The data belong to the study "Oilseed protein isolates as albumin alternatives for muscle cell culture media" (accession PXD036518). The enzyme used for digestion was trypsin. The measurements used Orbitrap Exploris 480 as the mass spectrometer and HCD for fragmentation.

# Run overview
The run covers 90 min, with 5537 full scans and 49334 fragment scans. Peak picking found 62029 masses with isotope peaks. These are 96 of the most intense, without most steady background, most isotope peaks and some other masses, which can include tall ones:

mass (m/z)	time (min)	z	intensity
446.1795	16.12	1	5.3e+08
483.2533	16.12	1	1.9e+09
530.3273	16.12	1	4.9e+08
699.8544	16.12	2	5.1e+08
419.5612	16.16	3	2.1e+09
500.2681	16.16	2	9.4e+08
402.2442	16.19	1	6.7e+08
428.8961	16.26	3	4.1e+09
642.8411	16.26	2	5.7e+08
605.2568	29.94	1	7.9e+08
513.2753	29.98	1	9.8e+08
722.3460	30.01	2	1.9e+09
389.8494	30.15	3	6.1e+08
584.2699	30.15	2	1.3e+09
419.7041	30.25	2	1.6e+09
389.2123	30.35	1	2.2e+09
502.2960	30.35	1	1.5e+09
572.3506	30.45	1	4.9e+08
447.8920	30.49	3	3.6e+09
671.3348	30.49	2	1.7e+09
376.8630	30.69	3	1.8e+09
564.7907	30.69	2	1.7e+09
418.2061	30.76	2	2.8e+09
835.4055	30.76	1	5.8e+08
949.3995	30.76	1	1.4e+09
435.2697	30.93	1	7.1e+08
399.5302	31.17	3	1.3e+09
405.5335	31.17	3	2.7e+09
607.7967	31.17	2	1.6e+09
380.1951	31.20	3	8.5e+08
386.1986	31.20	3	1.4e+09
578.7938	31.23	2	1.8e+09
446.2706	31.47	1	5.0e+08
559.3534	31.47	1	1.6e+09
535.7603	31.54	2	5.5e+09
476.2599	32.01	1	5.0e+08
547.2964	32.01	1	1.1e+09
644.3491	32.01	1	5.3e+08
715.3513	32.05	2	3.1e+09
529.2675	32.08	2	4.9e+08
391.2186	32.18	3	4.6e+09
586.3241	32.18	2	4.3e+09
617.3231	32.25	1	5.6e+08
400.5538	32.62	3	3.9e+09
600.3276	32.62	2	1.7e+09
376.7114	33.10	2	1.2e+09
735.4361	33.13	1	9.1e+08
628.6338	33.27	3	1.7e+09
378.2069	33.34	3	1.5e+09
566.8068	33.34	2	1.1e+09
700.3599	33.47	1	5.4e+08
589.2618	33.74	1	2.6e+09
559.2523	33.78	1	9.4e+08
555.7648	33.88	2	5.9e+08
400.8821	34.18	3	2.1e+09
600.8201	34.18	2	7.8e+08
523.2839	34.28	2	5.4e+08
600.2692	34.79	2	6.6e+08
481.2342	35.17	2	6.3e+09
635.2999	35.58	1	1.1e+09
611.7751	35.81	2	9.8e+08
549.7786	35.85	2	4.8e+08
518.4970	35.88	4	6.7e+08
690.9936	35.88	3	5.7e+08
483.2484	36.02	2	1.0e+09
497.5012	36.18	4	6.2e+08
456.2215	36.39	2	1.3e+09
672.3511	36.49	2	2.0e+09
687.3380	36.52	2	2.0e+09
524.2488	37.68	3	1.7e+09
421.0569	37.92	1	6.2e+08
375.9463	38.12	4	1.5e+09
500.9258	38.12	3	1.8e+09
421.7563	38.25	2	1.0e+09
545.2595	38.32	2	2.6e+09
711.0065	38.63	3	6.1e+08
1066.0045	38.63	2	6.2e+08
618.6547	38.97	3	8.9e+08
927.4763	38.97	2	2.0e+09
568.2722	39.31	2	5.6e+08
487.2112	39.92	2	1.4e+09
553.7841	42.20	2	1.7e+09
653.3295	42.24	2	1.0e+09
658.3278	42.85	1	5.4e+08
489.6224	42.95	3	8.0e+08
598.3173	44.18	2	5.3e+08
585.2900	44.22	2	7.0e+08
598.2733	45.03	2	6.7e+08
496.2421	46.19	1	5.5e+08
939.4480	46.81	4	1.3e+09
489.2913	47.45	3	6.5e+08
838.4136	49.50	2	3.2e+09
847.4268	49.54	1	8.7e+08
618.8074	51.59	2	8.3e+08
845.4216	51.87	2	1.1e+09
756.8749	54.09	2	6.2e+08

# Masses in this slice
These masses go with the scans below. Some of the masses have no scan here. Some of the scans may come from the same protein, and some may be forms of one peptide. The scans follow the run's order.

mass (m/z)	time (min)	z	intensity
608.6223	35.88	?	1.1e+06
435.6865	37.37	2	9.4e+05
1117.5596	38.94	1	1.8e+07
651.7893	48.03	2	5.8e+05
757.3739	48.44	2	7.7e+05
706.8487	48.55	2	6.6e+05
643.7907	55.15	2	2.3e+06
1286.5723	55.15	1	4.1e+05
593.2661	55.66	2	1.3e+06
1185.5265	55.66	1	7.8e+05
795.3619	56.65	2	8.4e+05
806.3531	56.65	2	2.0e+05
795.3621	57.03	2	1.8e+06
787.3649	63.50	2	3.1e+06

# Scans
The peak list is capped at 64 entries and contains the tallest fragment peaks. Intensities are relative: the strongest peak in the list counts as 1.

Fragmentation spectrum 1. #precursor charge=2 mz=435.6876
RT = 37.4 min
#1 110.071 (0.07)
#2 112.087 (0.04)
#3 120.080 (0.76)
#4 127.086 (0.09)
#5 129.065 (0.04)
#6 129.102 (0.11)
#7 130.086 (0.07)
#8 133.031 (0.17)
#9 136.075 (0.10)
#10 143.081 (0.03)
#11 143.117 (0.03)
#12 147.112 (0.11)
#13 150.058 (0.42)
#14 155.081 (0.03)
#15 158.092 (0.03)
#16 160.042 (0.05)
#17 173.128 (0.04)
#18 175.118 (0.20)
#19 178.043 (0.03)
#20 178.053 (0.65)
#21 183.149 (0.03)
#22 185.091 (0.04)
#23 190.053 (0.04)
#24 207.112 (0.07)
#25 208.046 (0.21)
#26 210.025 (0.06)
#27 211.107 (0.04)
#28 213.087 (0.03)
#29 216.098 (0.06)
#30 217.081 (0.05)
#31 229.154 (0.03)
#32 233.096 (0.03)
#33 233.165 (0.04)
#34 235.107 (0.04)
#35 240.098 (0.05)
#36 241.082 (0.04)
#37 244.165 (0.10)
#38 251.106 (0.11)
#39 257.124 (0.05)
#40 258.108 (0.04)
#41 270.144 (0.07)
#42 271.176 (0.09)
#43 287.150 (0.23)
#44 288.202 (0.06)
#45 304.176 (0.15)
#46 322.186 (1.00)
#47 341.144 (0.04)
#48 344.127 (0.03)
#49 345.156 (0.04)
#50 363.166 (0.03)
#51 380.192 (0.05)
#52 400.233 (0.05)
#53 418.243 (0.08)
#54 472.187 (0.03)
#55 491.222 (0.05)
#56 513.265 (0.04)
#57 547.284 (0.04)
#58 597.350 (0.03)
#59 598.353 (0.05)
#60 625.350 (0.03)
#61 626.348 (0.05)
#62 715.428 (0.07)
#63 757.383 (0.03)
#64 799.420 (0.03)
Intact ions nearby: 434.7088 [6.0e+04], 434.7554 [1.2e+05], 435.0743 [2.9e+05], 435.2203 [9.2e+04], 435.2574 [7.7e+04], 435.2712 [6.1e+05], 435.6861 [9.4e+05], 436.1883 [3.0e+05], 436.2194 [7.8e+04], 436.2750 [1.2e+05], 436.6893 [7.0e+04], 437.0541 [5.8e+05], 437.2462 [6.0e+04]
Likeliest peptide: FSQQETM (leaning, 80%)
Protein: 11S globulin (BnaC08g43570D, A0A078FAN5), if the peptide is right
Annotated peaks: 120.080 -> Imm-F | 150.058 -> y1 | 207.112 -> a2 | 233.096 -> y2-H2O | 235.107 -> b2 | 251.106 -> y2 | 345.156 -> b3-H2O | 363.166 -> b3 | 491.222 -> b4

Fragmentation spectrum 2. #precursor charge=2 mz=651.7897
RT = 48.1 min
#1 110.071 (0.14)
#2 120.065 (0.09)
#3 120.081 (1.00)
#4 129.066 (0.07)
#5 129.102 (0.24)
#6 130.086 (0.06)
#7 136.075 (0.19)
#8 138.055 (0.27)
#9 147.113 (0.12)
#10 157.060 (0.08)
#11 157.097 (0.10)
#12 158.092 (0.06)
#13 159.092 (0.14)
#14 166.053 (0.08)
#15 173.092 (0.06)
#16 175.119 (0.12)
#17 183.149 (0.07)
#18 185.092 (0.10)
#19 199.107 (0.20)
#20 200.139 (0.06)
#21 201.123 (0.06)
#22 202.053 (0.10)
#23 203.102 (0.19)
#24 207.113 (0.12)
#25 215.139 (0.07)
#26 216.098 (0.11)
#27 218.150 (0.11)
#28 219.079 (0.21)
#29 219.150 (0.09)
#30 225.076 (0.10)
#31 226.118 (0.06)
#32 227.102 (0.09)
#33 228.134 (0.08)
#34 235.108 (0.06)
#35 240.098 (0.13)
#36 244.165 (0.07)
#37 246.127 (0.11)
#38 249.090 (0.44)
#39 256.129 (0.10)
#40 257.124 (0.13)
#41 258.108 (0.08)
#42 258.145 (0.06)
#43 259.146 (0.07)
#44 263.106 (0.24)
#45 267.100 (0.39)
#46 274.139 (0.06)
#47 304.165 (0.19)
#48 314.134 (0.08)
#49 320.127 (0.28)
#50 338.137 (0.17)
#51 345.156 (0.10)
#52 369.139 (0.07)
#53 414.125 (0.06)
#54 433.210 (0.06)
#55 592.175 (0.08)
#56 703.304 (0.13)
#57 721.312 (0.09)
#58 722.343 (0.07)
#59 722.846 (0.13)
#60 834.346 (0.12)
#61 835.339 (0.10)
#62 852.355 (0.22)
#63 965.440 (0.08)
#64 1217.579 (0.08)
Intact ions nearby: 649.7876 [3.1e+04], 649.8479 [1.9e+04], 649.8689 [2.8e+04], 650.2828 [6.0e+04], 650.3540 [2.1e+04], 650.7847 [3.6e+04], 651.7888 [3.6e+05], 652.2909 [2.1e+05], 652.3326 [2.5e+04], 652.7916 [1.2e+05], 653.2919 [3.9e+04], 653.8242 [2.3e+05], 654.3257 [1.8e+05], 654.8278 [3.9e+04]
Likeliest peptide: FSQQETMLAM(+15.99)T (confident, 99%)
Protein: 11S globulin (BnaC08g43570D, A0A078FAN5)
Annotated peaks: 120.065 -> y1 | 120.081 -> Imm-F | 203.102 -> y2-CH4SO | 207.113 -> a2 | 235.108 -> b2 | 249.090 -> y2-H2O | 267.100 -> y2 | 274.139 -> y3-CH4SO | 320.127 -> y3-H2O | 338.137 -> y3 | 345.156 -> b3-H2O | 433.210 -> y4-H2O | 703.304 -> b6-H2O | 721.312 -> b6 | 834.346 -> b7-H2O | 852.355 -> b7 | 965.440 -> b8

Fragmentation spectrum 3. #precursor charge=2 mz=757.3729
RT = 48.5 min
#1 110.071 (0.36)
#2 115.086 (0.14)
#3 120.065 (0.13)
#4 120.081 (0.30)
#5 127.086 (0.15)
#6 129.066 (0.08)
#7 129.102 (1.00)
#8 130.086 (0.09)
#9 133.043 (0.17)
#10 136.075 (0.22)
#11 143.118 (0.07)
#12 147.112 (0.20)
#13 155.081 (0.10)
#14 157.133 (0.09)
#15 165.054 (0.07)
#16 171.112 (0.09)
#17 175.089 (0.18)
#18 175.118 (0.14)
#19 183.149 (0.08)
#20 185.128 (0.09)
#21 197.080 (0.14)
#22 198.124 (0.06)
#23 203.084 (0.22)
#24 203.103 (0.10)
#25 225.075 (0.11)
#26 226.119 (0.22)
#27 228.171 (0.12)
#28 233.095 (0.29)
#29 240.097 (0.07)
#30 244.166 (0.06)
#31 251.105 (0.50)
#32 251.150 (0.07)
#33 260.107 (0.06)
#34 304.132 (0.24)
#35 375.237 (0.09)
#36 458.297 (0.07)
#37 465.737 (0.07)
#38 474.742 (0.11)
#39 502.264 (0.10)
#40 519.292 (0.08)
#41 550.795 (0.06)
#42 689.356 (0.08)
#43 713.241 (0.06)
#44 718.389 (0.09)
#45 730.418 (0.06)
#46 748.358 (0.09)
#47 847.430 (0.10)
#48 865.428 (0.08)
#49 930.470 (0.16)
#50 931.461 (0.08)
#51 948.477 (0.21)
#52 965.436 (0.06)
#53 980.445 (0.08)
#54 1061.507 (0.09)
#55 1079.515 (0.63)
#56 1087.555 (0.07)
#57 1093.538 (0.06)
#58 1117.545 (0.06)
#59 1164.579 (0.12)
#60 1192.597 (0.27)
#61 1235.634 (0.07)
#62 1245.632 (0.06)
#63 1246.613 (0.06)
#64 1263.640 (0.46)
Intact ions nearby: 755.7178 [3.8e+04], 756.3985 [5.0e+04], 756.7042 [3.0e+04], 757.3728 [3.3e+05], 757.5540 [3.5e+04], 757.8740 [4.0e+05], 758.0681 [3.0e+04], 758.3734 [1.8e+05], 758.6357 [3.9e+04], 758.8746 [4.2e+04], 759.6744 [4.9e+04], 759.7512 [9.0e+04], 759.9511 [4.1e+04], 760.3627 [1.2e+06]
Likeliest peptide: VKFSQQETMLAMT (confident, 98%)
Protein: 11S globulin (BnaC08g43570D, A0A078FAN5)
Annotated peaks: 120.065 -> y1 | 120.081 -> Imm-F | 157.133 -> LA-CO internal | 175.089 -> AM-CO internal | 185.128 -> LA internal | 203.084 -> AM internal | 228.171 -> b2 | 233.095 -> y2-H2O | 251.105 -> y2 | 304.132 -> y3-H2O | 375.237 -> b3 | 465.737 -> b8-H2O 2+ | 474.742 -> b8 2+ | 718.389 -> b6 | 748.358 -> parent-H2O 2+ | 847.430 -> b7 | 930.470 -> b8-H2O | 948.477 -> b8 | 1061.507 -> b9-H2O | 1079.515 -> b9 | 1192.597 -> b10 | 1245.632 -> b11-H2O | 1246.613 -> b11-NH3 | 1263.640 -> b11

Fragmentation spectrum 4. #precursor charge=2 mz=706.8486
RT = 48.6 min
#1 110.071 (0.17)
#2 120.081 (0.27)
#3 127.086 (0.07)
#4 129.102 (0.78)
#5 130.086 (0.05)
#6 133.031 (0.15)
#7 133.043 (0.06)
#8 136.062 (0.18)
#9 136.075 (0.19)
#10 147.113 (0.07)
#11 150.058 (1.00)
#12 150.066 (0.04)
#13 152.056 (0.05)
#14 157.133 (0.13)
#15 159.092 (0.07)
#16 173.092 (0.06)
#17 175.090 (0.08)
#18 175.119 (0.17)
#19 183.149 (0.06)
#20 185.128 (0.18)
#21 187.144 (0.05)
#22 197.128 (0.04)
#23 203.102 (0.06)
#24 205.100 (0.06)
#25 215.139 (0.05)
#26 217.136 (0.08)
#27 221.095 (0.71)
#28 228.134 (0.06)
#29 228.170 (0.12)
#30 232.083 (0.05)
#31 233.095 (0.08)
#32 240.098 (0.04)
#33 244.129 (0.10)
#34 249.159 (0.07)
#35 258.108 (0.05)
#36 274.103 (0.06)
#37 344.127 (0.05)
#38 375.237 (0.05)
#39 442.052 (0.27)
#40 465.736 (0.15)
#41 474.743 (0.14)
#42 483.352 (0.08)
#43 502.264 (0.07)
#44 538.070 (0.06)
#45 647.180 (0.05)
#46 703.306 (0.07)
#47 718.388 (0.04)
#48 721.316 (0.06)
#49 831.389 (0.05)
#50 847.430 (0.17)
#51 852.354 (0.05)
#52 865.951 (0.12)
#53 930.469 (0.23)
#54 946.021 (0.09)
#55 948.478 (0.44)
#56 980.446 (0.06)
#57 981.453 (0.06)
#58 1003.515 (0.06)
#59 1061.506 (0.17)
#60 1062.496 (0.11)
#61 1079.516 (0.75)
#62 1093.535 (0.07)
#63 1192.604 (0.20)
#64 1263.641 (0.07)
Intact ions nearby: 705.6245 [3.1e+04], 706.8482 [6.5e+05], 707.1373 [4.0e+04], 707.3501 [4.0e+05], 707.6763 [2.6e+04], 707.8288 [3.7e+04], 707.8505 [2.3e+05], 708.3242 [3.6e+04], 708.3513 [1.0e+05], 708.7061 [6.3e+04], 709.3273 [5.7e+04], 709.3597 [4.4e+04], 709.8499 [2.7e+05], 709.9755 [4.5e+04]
Against scan 3, the neutral mass is about 101.05 Da lighter. Recurring here: that scan's b3, b6, b7, b8, b8 2+, b9, b10 and b11. Shifted by that mass: scan 3's y2 to 150.058 (y1 here).
Likeliest peptide: VKFSQQETMLAM (confident, 98%)
Protein: 11S globulin (BnaC08g43570D, A0A078FAN5)
Annotated peaks: 120.081 -> Imm-F | 150.058 -> y1 | 157.133 -> LA-CO internal | 185.128 -> LA internal | 205.100 -> TM-CO internal | 221.095 -> y2 | 228.170 -> b2 | 233.095 -> TM internal | 240.098 -> QE-H2O internal | 258.108 -> QE internal | 375.237 -> b3 | 465.736 -> b8-H2O 2+ | 474.743 -> b8 2+ | 718.388 -> b6 | 847.430 -> b7 | 930.469 -> b8-H2O | 948.478 -> b8 | 1061.506 -> b9-H2O | 1062.496 -> b9-NH3 | 1079.516 -> b9 | 1192.604 -> b10 | 1263.641 -> b11

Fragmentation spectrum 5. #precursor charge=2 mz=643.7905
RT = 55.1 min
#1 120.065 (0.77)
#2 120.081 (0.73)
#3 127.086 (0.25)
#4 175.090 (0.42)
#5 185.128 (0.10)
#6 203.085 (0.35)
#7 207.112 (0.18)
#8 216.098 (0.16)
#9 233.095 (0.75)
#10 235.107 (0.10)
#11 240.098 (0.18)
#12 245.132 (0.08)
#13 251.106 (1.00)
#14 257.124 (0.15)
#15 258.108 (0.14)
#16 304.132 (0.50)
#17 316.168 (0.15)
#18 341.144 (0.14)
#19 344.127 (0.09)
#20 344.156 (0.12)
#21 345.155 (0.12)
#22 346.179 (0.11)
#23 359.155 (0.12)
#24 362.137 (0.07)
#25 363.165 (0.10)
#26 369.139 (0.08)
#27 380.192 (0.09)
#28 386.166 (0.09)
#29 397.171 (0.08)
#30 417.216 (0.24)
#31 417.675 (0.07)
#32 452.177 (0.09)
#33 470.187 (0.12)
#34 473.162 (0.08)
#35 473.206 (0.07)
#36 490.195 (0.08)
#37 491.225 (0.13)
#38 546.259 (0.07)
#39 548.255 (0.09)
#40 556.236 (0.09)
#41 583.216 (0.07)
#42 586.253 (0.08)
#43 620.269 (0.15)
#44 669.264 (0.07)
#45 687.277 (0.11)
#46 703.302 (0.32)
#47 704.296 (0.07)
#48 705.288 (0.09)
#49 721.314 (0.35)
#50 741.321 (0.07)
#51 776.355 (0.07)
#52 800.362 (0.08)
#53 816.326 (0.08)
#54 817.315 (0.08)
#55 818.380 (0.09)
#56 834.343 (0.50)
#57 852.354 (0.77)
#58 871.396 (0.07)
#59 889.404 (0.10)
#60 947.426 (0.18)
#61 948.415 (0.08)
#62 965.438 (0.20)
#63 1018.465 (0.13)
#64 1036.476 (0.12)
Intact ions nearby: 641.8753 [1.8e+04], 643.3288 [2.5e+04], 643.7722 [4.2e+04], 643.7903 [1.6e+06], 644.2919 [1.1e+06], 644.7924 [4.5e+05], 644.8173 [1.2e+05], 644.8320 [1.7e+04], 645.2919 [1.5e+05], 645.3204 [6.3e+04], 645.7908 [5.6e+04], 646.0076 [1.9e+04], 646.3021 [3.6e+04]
Relative to scan 2, this peptide measures about 16.00 Da lighter. Recurring here: that scan's b2, b6, b7, b8 and y1. Shifted by that mass: that scan's y2 to 251.106.
Likeliest peptide: FSQQETMLAMT (confident, 99%)
Protein: 11S globulin (BnaC08g43570D, A0A078FAN5)
Annotated peaks: 120.065 -> y1 | 120.081 -> Imm-F | 175.090 -> AM-CO internal | 185.128 -> LA internal | 203.085 -> AM internal | 207.112 -> a2 | 216.098 -> SQ internal | 233.095 -> y2-H2O | 235.107 -> b2 | 240.098 -> QE-H2O internal | 245.132 -> ML internal | 251.106 -> y2 | 257.124 -> QQ internal | 258.108 -> QE internal | 304.132 -> y3-H2O | 316.168 -> MLA internal | 341.144 -> QET-H2O internal | 344.127 -> ETM-H2O internal | 344.156 -> SQQ internal | 345.155 -> b3-H2O | 346.179 -> TML internal | 359.155 -> QET internal | 362.137 -> ETM internal | 363.165 -> b3 | 386.166 -> QQE internal | 417.216 -> y4-H2O | 490.195 -> QETM internal | 491.225 -> b4 | 548.255 -> y5-H2O | 620.269 -> b5 | 703.302 -> b6-H2O | 721.314 -> b6 | 834.343 -> b7-H2O | 852.354 -> b7 | 947.426 -> b8-H2O | 948.415 -> b8-NH3 | 965.438 -> b8 | 1018.465 -> b9-H2O | 1036.476 -> b9

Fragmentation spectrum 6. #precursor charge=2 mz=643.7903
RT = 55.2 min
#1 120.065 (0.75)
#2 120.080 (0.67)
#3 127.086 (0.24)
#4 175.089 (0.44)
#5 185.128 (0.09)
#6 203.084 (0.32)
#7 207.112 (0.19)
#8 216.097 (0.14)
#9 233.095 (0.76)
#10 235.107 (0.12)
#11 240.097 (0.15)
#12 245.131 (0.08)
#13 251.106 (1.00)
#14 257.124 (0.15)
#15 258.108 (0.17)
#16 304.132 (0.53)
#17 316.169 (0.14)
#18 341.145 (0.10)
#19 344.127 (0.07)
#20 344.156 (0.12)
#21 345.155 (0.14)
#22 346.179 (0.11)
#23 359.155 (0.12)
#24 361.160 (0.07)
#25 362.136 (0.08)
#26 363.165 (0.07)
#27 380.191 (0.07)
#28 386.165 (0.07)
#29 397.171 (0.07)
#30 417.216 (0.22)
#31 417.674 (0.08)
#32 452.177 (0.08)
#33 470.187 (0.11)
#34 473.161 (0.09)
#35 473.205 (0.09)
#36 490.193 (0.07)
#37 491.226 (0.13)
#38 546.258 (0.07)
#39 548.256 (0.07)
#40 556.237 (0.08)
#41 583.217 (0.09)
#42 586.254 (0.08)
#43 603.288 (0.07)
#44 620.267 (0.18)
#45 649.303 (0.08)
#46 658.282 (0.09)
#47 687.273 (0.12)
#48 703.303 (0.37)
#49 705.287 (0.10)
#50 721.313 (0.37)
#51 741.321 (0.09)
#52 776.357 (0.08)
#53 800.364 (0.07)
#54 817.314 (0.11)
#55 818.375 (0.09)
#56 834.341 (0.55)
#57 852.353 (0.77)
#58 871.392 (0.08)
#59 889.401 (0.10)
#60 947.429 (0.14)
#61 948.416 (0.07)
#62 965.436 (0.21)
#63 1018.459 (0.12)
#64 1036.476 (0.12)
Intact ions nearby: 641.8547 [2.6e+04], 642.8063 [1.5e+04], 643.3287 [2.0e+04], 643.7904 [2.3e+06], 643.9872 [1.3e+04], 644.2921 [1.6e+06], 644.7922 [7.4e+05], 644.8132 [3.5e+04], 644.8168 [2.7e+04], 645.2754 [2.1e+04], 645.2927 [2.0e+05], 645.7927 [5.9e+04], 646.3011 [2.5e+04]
The same precursor as scan 5 and at about the same time. The peaks in common include scan 5's b4, b5, b6, b7, b8, b9, y1 and y2.
Likeliest peptide: FSQQETMLAMT (confident, 99%)
Protein: 11S globulin (BnaC08g43570D, A0A078FAN5)
Annotated peaks: 120.065 -> y1 | 120.080 -> Imm-F | 175.089 -> AM-CO internal | 185.128 -> LA internal | 203.084 -> AM internal | 207.112 -> a2 | 216.097 -> SQ internal | 233.095 -> y2-H2O | 235.107 -> b2 | 240.097 -> QE-H2O internal | 245.131 -> ML internal | 251.106 -> y2 | 257.124 -> QQ internal | 258.108 -> QE internal | 304.132 -> y3-H2O | 316.169 -> MLA internal | 341.145 -> QET-H2O internal | 344.127 -> ETM-H2O internal | 344.156 -> SQQ internal | 345.155 -> b3-H2O | 346.179 -> TML internal | 359.155 -> QET internal | 362.136 -> ETM internal | 363.165 -> b3 | 386.165 -> QQE internal | 417.216 -> y4-H2O | 490.193 -> QETM internal | 491.226 -> b4 | 548.256 -> y5-H2O | 620.267 -> b5 | 649.303 -> y6-H2O | 703.303 -> b6-H2O | 721.313 -> b6 | 834.341 -> b7-H2O | 852.353 -> b7 | 947.429 -> b8-H2O | 948.416 -> b8-NH3 | 965.436 -> b8 | 1018.459 -> b9-H2O | 1036.476 -> b9

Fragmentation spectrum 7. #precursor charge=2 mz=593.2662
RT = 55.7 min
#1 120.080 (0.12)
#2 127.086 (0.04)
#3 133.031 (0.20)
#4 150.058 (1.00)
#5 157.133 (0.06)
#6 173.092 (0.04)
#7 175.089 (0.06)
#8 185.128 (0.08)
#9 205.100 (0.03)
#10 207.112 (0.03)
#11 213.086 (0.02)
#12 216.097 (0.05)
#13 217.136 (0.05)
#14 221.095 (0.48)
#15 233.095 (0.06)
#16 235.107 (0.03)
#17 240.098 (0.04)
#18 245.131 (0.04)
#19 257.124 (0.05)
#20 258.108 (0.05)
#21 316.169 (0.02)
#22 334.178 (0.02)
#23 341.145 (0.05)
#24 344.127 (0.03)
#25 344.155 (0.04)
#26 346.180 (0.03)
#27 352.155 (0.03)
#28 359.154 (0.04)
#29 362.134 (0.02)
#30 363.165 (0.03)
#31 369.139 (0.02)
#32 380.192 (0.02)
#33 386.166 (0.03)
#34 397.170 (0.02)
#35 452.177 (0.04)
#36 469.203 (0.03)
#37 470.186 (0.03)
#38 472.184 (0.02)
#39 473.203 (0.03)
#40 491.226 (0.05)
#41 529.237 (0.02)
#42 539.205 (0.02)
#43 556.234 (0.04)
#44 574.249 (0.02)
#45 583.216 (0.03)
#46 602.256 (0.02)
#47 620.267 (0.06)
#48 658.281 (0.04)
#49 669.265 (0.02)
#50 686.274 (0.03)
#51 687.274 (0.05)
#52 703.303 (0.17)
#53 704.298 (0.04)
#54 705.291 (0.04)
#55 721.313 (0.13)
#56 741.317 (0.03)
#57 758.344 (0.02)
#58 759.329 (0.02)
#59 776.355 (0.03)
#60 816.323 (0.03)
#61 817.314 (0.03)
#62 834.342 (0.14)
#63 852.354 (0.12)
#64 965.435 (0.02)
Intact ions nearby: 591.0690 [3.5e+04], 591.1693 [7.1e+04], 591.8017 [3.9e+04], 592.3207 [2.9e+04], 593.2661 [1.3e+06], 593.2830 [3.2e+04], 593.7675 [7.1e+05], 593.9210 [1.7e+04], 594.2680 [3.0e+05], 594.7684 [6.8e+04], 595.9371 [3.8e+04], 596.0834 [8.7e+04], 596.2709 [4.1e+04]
Relative to scan 6, the neutral mass is about 101.05 Da lighter. The peaks in common include that scan's b2, b3, b4, b5, b6, b7 and b8. Moved by the same mass: scan 6's y2 to 150.058 (y1 here).
Likeliest peptide: FSQQETMLAM (confident, 99%)
Protein: 11S globulin (BnaC08g43570D, A0A078FAN5)
Annotated peaks: 120.080 -> Imm-F | 150.058 -> y1 | 157.133 -> LA-CO internal | 185.128 -> LA internal | 205.100 -> TM-CO internal | 207.112 -> a2 | 216.097 -> SQ internal | 217.136 -> ML-CO internal | 221.095 -> y2 | 233.095 -> TM internal | 235.107 -> b2 | 240.098 -> QE-H2O internal | 245.131 -> ML internal | 257.124 -> QQ internal | 258.108 -> QE internal | 316.169 -> y3-H2O | 334.178 -> y3 | 341.145 -> QET-H2O internal | 344.155 -> SQQ internal | 346.180 -> TML internal | 359.154 -> QET internal | 363.165 -> b3 | 386.166 -> QQE internal | 491.226 -> b4 | 602.256 -> b5-H2O | 620.267 -> b5 | 703.303 -> b6-H2O | 721.313 -> b6 | 834.342 -> b7-H2O | 852.354 -> b7 | 965.435 -> b8

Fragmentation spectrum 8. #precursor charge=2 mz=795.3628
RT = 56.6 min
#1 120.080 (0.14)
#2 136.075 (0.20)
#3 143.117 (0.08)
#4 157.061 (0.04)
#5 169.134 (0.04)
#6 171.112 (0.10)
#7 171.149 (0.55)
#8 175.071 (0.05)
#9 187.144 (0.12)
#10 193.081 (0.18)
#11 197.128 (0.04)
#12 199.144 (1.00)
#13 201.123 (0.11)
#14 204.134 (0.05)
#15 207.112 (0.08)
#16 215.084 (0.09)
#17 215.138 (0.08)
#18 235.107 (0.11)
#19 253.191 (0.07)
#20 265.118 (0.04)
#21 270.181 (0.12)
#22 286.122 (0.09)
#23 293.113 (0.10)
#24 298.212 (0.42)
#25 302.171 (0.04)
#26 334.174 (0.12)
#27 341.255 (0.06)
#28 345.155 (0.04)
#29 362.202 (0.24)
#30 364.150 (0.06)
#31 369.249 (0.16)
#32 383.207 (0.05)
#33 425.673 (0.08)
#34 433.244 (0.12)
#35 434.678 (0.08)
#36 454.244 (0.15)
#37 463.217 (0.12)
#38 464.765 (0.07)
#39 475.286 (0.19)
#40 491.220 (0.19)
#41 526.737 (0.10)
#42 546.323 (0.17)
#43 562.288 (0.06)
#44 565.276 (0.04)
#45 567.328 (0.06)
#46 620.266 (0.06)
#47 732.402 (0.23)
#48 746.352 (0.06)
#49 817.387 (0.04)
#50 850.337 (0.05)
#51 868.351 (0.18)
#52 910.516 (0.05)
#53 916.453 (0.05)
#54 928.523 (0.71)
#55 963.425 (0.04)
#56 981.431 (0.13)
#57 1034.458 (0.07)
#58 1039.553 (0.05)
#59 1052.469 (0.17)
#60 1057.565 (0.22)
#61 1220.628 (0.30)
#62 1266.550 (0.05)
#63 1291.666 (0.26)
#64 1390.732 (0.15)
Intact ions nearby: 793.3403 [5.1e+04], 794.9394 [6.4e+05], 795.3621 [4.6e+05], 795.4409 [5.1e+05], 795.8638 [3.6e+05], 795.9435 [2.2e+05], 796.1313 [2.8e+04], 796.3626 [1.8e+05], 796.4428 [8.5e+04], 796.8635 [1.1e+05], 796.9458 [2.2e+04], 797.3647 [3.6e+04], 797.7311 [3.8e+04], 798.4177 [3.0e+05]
Against scan 5, this peptide measures about 303.14 Da heavier. The peaks in common include that scan's b2, b4 and b5.
Likeliest peptide: FSQQETM(+15.99)LAMTLSS (confident, 99%)
Protein: 11S globulin (BnaC08g43570D, A0A078FAN5)
Annotated peaks: 120.080 -> Imm-F | 175.071 -> y2-H2O | 193.081 -> y2 | 207.112 -> a2 | 235.107 -> b2 | 345.155 -> b3-H2O | 491.220 -> b4 | 620.266 -> b5 | 850.337 -> b7-H2O | 868.351 -> b7 | 963.425 -> b8-H2O | 981.431 -> b8 | 1034.458 -> b9-H2O | 1052.469 -> b9 | 1266.550 -> b11-H2O
Probably mixed in: VVVAYEPVWAIGTGK (2+, m/z 794.94): 199.144 -> b2 | 204.134 -> y2 | 298.212 -> b3 | 362.202 -> y4 | 369.249 -> b4 | 475.286 -> y5 | 546.323 -> y6 | 732.402 -> y7 | 928.523 -> y9 | 1057.565 -> y10 | 1220.628 -> y11 | 1291.666 -> y12 | 1390.732 -> y13

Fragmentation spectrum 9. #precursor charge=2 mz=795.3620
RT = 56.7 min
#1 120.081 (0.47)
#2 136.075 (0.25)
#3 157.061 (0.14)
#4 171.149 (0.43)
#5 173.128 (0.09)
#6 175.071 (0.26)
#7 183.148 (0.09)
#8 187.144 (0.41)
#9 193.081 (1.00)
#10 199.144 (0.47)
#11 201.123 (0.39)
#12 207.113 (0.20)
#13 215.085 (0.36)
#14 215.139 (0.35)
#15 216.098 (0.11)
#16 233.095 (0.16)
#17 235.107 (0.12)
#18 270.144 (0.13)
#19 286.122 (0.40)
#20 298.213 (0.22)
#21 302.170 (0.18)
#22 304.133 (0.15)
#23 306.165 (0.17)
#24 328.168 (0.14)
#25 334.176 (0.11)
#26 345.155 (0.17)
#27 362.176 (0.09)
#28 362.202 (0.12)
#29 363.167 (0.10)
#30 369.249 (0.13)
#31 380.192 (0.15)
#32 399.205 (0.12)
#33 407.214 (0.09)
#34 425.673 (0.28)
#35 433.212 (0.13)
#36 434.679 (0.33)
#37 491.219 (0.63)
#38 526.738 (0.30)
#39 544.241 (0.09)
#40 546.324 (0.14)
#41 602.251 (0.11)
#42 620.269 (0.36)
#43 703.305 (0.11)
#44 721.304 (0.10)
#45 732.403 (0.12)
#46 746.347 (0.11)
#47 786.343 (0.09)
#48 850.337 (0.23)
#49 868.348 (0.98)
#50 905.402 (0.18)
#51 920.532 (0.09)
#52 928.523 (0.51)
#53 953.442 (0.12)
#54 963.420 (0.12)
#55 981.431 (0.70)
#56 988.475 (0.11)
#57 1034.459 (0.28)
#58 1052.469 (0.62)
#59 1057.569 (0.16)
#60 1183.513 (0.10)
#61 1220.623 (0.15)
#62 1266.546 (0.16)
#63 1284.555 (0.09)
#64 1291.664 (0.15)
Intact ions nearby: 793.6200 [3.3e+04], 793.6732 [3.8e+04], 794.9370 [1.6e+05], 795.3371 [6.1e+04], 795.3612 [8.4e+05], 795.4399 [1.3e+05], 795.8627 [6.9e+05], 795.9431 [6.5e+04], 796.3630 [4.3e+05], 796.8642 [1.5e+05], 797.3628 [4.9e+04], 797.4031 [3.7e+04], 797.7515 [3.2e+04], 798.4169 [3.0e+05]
Same precursor as scan 8 and at about the same time. The peaks in common include scan 8's b2, b4, b5, b7, b8, b9 and y2.
Likeliest peptide: FSQQETM(+15.99)LAMTLSS (confident, 99%)
Protein: 11S globulin (BnaC08g43570D, A0A078FAN5)
Annotated peaks: 120.081 -> Imm-F | 173.128 -> LS-CO internal | 175.071 -> y2-H2O | 187.144 -> TL-CO internal | 193.081 -> y2 | 201.123 -> LS internal | 207.113 -> a2 | 215.085 -> MT-H2O internal | 215.139 -> TL internal | 216.098 -> SQ internal | 233.095 -> MT internal | 235.107 -> b2 | 286.122 -> AMT-H2O internal | 302.170 -> TLS internal | 304.133 -> AMT internal | 306.165 -> y3 | 345.155 -> b3-H2O | 362.176 -> TM(+15.99)L internal | 363.167 -> b3 | 407.214 -> y4 | 433.212 -> TM(+15.99)LA internal | 491.219 -> b4 | 602.251 -> b5-H2O | 620.269 -> b5 | 703.305 -> b6-H2O | 850.337 -> b7-H2O | 868.348 -> b7 | 953.442 -> a8 | 963.420 -> b8-H2O | 981.431 -> b8 | 988.475 -> b9-CH4SO | 1034.459 -> b9-H2O | 1052.469 -> b9 | 1183.513 -> b10 | 1266.546 -> b11-H2O | 1284.555 -> b11
Probably mixed in: VVVAYEPVWAIGTGK (2+, m/z 794.94): 199.144 -> b2 | 298.213 -> b3 | 362.202 -> y4 | 369.249 -> b4 | 546.324 -> y6 | 732.403 -> y7 | 928.523 -> y9 | 1057.569 -> y10 | 1220.623 -> y11 | 1291.664 -> y12

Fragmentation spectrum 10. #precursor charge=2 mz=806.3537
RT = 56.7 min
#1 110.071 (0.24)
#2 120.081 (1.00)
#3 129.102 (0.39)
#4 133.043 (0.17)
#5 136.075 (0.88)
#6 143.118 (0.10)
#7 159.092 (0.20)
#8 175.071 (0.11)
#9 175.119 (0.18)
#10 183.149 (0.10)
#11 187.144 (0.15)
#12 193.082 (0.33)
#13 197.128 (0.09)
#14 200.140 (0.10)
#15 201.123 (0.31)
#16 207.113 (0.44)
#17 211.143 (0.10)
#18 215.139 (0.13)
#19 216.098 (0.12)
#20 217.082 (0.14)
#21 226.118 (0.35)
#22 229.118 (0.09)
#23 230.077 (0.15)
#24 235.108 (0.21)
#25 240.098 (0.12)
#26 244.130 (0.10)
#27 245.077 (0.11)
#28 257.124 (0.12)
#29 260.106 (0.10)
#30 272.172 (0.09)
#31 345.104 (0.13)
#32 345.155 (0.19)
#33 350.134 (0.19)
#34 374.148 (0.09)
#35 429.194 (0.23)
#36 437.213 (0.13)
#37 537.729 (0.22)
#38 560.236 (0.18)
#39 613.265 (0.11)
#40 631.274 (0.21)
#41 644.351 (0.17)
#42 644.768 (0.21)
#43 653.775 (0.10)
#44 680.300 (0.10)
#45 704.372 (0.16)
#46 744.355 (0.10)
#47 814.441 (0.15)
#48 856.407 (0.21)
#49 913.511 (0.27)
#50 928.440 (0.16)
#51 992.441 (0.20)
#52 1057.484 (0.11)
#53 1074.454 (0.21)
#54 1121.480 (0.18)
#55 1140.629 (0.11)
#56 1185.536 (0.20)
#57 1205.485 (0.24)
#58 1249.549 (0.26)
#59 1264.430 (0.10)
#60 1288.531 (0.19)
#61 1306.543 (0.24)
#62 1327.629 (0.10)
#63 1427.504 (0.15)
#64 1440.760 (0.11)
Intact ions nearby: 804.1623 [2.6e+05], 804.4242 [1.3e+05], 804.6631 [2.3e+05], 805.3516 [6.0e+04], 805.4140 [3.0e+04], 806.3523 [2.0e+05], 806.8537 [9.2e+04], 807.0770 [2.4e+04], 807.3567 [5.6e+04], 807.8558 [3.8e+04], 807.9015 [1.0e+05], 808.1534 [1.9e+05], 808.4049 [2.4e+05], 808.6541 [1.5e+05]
Likeliest peptide: none found

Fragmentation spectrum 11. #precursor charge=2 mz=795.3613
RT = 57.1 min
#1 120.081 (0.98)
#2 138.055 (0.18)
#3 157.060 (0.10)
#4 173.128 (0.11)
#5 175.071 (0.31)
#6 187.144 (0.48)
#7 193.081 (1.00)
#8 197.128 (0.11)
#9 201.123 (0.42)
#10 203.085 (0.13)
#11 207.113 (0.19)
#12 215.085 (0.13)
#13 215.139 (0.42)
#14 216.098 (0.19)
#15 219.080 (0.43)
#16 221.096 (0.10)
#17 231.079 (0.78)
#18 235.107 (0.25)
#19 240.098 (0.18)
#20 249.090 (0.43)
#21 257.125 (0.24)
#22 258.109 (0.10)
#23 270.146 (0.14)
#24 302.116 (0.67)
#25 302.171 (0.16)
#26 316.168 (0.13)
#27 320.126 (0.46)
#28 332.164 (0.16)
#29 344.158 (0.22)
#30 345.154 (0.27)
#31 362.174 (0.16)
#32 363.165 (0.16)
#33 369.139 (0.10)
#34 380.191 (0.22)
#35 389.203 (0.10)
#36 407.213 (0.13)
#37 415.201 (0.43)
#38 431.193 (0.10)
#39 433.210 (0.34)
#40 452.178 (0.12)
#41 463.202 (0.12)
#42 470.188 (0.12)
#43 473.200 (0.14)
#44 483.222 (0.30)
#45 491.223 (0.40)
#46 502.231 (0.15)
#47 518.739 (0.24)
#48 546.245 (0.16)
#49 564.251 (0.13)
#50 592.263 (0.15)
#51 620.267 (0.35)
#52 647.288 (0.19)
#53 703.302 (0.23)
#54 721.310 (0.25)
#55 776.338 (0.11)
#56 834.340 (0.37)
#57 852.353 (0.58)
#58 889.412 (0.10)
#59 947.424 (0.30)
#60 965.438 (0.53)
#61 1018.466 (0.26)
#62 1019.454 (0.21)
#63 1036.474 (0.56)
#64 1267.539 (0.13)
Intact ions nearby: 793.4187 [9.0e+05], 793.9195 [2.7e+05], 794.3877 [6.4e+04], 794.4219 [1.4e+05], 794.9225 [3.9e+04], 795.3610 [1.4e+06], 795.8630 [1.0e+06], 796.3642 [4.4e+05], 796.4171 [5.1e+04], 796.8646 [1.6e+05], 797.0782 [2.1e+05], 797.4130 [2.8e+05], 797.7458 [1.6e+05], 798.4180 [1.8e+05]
Same precursor as scan 9 and at about the same time. A modification may sit on another residue here, which would move the fragments between the two sites. Shared peaks include scan 9's b2, b3, b4, b5, y2 and y4.
Likeliest peptide: FSQQETMLAM(+15.99)TLSS (confident, 99%)
Protein: 11S globulin (BnaC08g43570D, A0A078FAN5)
Annotated peaks: 120.081 -> Imm-F | 173.128 -> LS-CO internal | 175.071 -> y2-H2O | 187.144 -> TL-CO internal | 193.081 -> y2 | 197.128 -> TL-H2O internal | 201.123 -> LS internal | 207.113 -> a2 | 215.139 -> TL internal | 216.098 -> SQ internal | 219.080 -> AM(+15.99) internal | 221.096 -> M(+15.99)T-CO internal | 231.079 -> M(+15.99)T-H2O internal | 235.107 -> b2 | 240.098 -> QE-H2O internal | 249.090 -> M(+15.99)T internal | 257.125 -> QQ internal | 258.109 -> QE internal | 302.116 -> AM(+15.99)T-H2O internal | 302.171 -> TLS internal | 316.168 -> MLA internal | 320.126 -> AM(+15.99)T internal | 332.164 -> LAM(+15.99) internal | 344.158 -> SQQ internal | 345.154 -> b3-H2O | 362.174 -> M(+15.99)TL internal | 363.165 -> b3 | 389.203 -> y4-H2O | 407.213 -> y4 | 433.210 -> LAM(+15.99)T internal | 463.202 -> MLAM(+15.99) internal | 473.200 -> SQQE internal | 491.223 -> b4 | 620.267 -> b5 | 703.302 -> b6-H2O | 721.310 -> b6 | 834.340 -> b7-H2O | 852.353 -> b7 | 947.424 -> b8-H2O | 965.438 -> b8 | 1018.466 -> b9-H2O | 1019.454 -> b9-NH3 | 1036.474 -> b9 | 1267.539 -> b11-NH3

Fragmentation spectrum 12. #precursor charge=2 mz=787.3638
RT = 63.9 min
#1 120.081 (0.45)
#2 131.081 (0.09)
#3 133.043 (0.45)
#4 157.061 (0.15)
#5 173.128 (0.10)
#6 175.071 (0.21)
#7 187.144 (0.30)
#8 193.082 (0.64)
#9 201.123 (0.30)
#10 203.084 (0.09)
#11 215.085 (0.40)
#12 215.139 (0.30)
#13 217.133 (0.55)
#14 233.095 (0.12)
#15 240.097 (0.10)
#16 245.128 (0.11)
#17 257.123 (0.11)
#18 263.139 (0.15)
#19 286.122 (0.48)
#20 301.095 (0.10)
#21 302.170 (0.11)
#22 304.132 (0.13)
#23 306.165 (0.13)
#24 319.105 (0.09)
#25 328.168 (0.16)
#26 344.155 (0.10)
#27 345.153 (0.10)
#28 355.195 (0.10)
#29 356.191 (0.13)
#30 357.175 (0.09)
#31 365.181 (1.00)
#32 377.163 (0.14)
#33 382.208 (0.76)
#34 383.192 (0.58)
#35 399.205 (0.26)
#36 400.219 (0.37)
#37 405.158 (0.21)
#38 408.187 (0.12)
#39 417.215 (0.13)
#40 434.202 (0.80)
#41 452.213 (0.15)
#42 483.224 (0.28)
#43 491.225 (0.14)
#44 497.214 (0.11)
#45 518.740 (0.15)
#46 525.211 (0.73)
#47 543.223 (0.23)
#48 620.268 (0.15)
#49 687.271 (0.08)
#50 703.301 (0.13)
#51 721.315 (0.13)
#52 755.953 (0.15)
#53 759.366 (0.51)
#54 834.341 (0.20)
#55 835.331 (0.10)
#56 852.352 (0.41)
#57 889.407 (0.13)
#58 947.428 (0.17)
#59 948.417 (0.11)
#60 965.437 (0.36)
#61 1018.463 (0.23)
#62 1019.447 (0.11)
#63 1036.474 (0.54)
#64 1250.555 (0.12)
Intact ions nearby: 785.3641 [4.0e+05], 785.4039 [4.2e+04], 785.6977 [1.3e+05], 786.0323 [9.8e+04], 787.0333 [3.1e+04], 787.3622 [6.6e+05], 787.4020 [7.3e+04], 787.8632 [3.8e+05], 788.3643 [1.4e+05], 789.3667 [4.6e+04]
Compared with scan 11, the neutral mass is about 16.00 Da lighter. Shared peaks include that scan's b4, b5, b6, b7, b8, b9 and y2.
Likeliest peptide: FSQQETMLAMTLSS (confident, 99%)
Protein: 11S globulin (BnaC08g43570D, A0A078FAN5)
Annotated peaks: 120.081 -> Imm-F | 175.071 -> y2-H2O | 193.082 -> y2 | 286.122 -> AMT-H2O internal | 302.170 -> TLS internal | 304.132 -> AMT internal | 306.165 -> y3 | 344.155 -> SQQ internal | 345.153 -> b3-H2O | 417.215 -> TMLA internal | 491.225 -> b4 | 620.268 -> b5 | 703.301 -> b6-H2O | 721.315 -> b6 | 834.341 -> b7-H2O | 835.331 -> b7-NH3 | 852.352 -> b7 | 947.428 -> b8-H2O | 948.417 -> b8-NH3 | 965.437 -> b8 | 1018.463 -> b9-H2O | 1019.447 -> b9-NH3 | 1036.474 -> b9 | 1250.555 -> b11-H2O

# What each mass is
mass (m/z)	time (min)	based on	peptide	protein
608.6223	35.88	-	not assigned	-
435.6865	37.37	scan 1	FSQQETM (uncertain)	11S globulin (A0A078FAN5), if the peptide is right
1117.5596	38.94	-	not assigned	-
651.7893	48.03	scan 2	FSQQETMLAM(+15.99)T	11S globulin (A0A078FAN5)
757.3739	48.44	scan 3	VKFSQQETMLAMT	11S globulin (A0A078FAN5)
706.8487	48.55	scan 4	VKFSQQETMLAM	11S globulin (A0A078FAN5)
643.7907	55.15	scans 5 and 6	FSQQETMLAMT	11S globulin (A0A078FAN5)
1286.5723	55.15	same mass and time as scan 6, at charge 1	FSQQETMLAMT	11S globulin (A0A078FAN5)
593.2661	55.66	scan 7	FSQQETMLAM	11S globulin (A0A078FAN5)
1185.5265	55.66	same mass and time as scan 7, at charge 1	FSQQETMLAM	11S globulin (A0A078FAN5)
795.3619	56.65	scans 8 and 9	FSQQETM(+15.99)LAMTLSS	11S globulin (A0A078FAN5)
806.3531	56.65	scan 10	not assigned	-
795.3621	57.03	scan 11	FSQQETMLAM(+15.99)TLSS	11S globulin (A0A078FAN5)
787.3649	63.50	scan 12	FSQQETMLAMTLSS	11S globulin (A0A078FAN5)

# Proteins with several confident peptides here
- Scans 2, 3, 4, 5, 6, 7, 8, 9, 11 and 12: 5 peptides of 11S globulin (BnaC08g43570D, A0A078FAN5). These scans cover residues 431-446 of its 446 residues. Scan 1 may belong here too.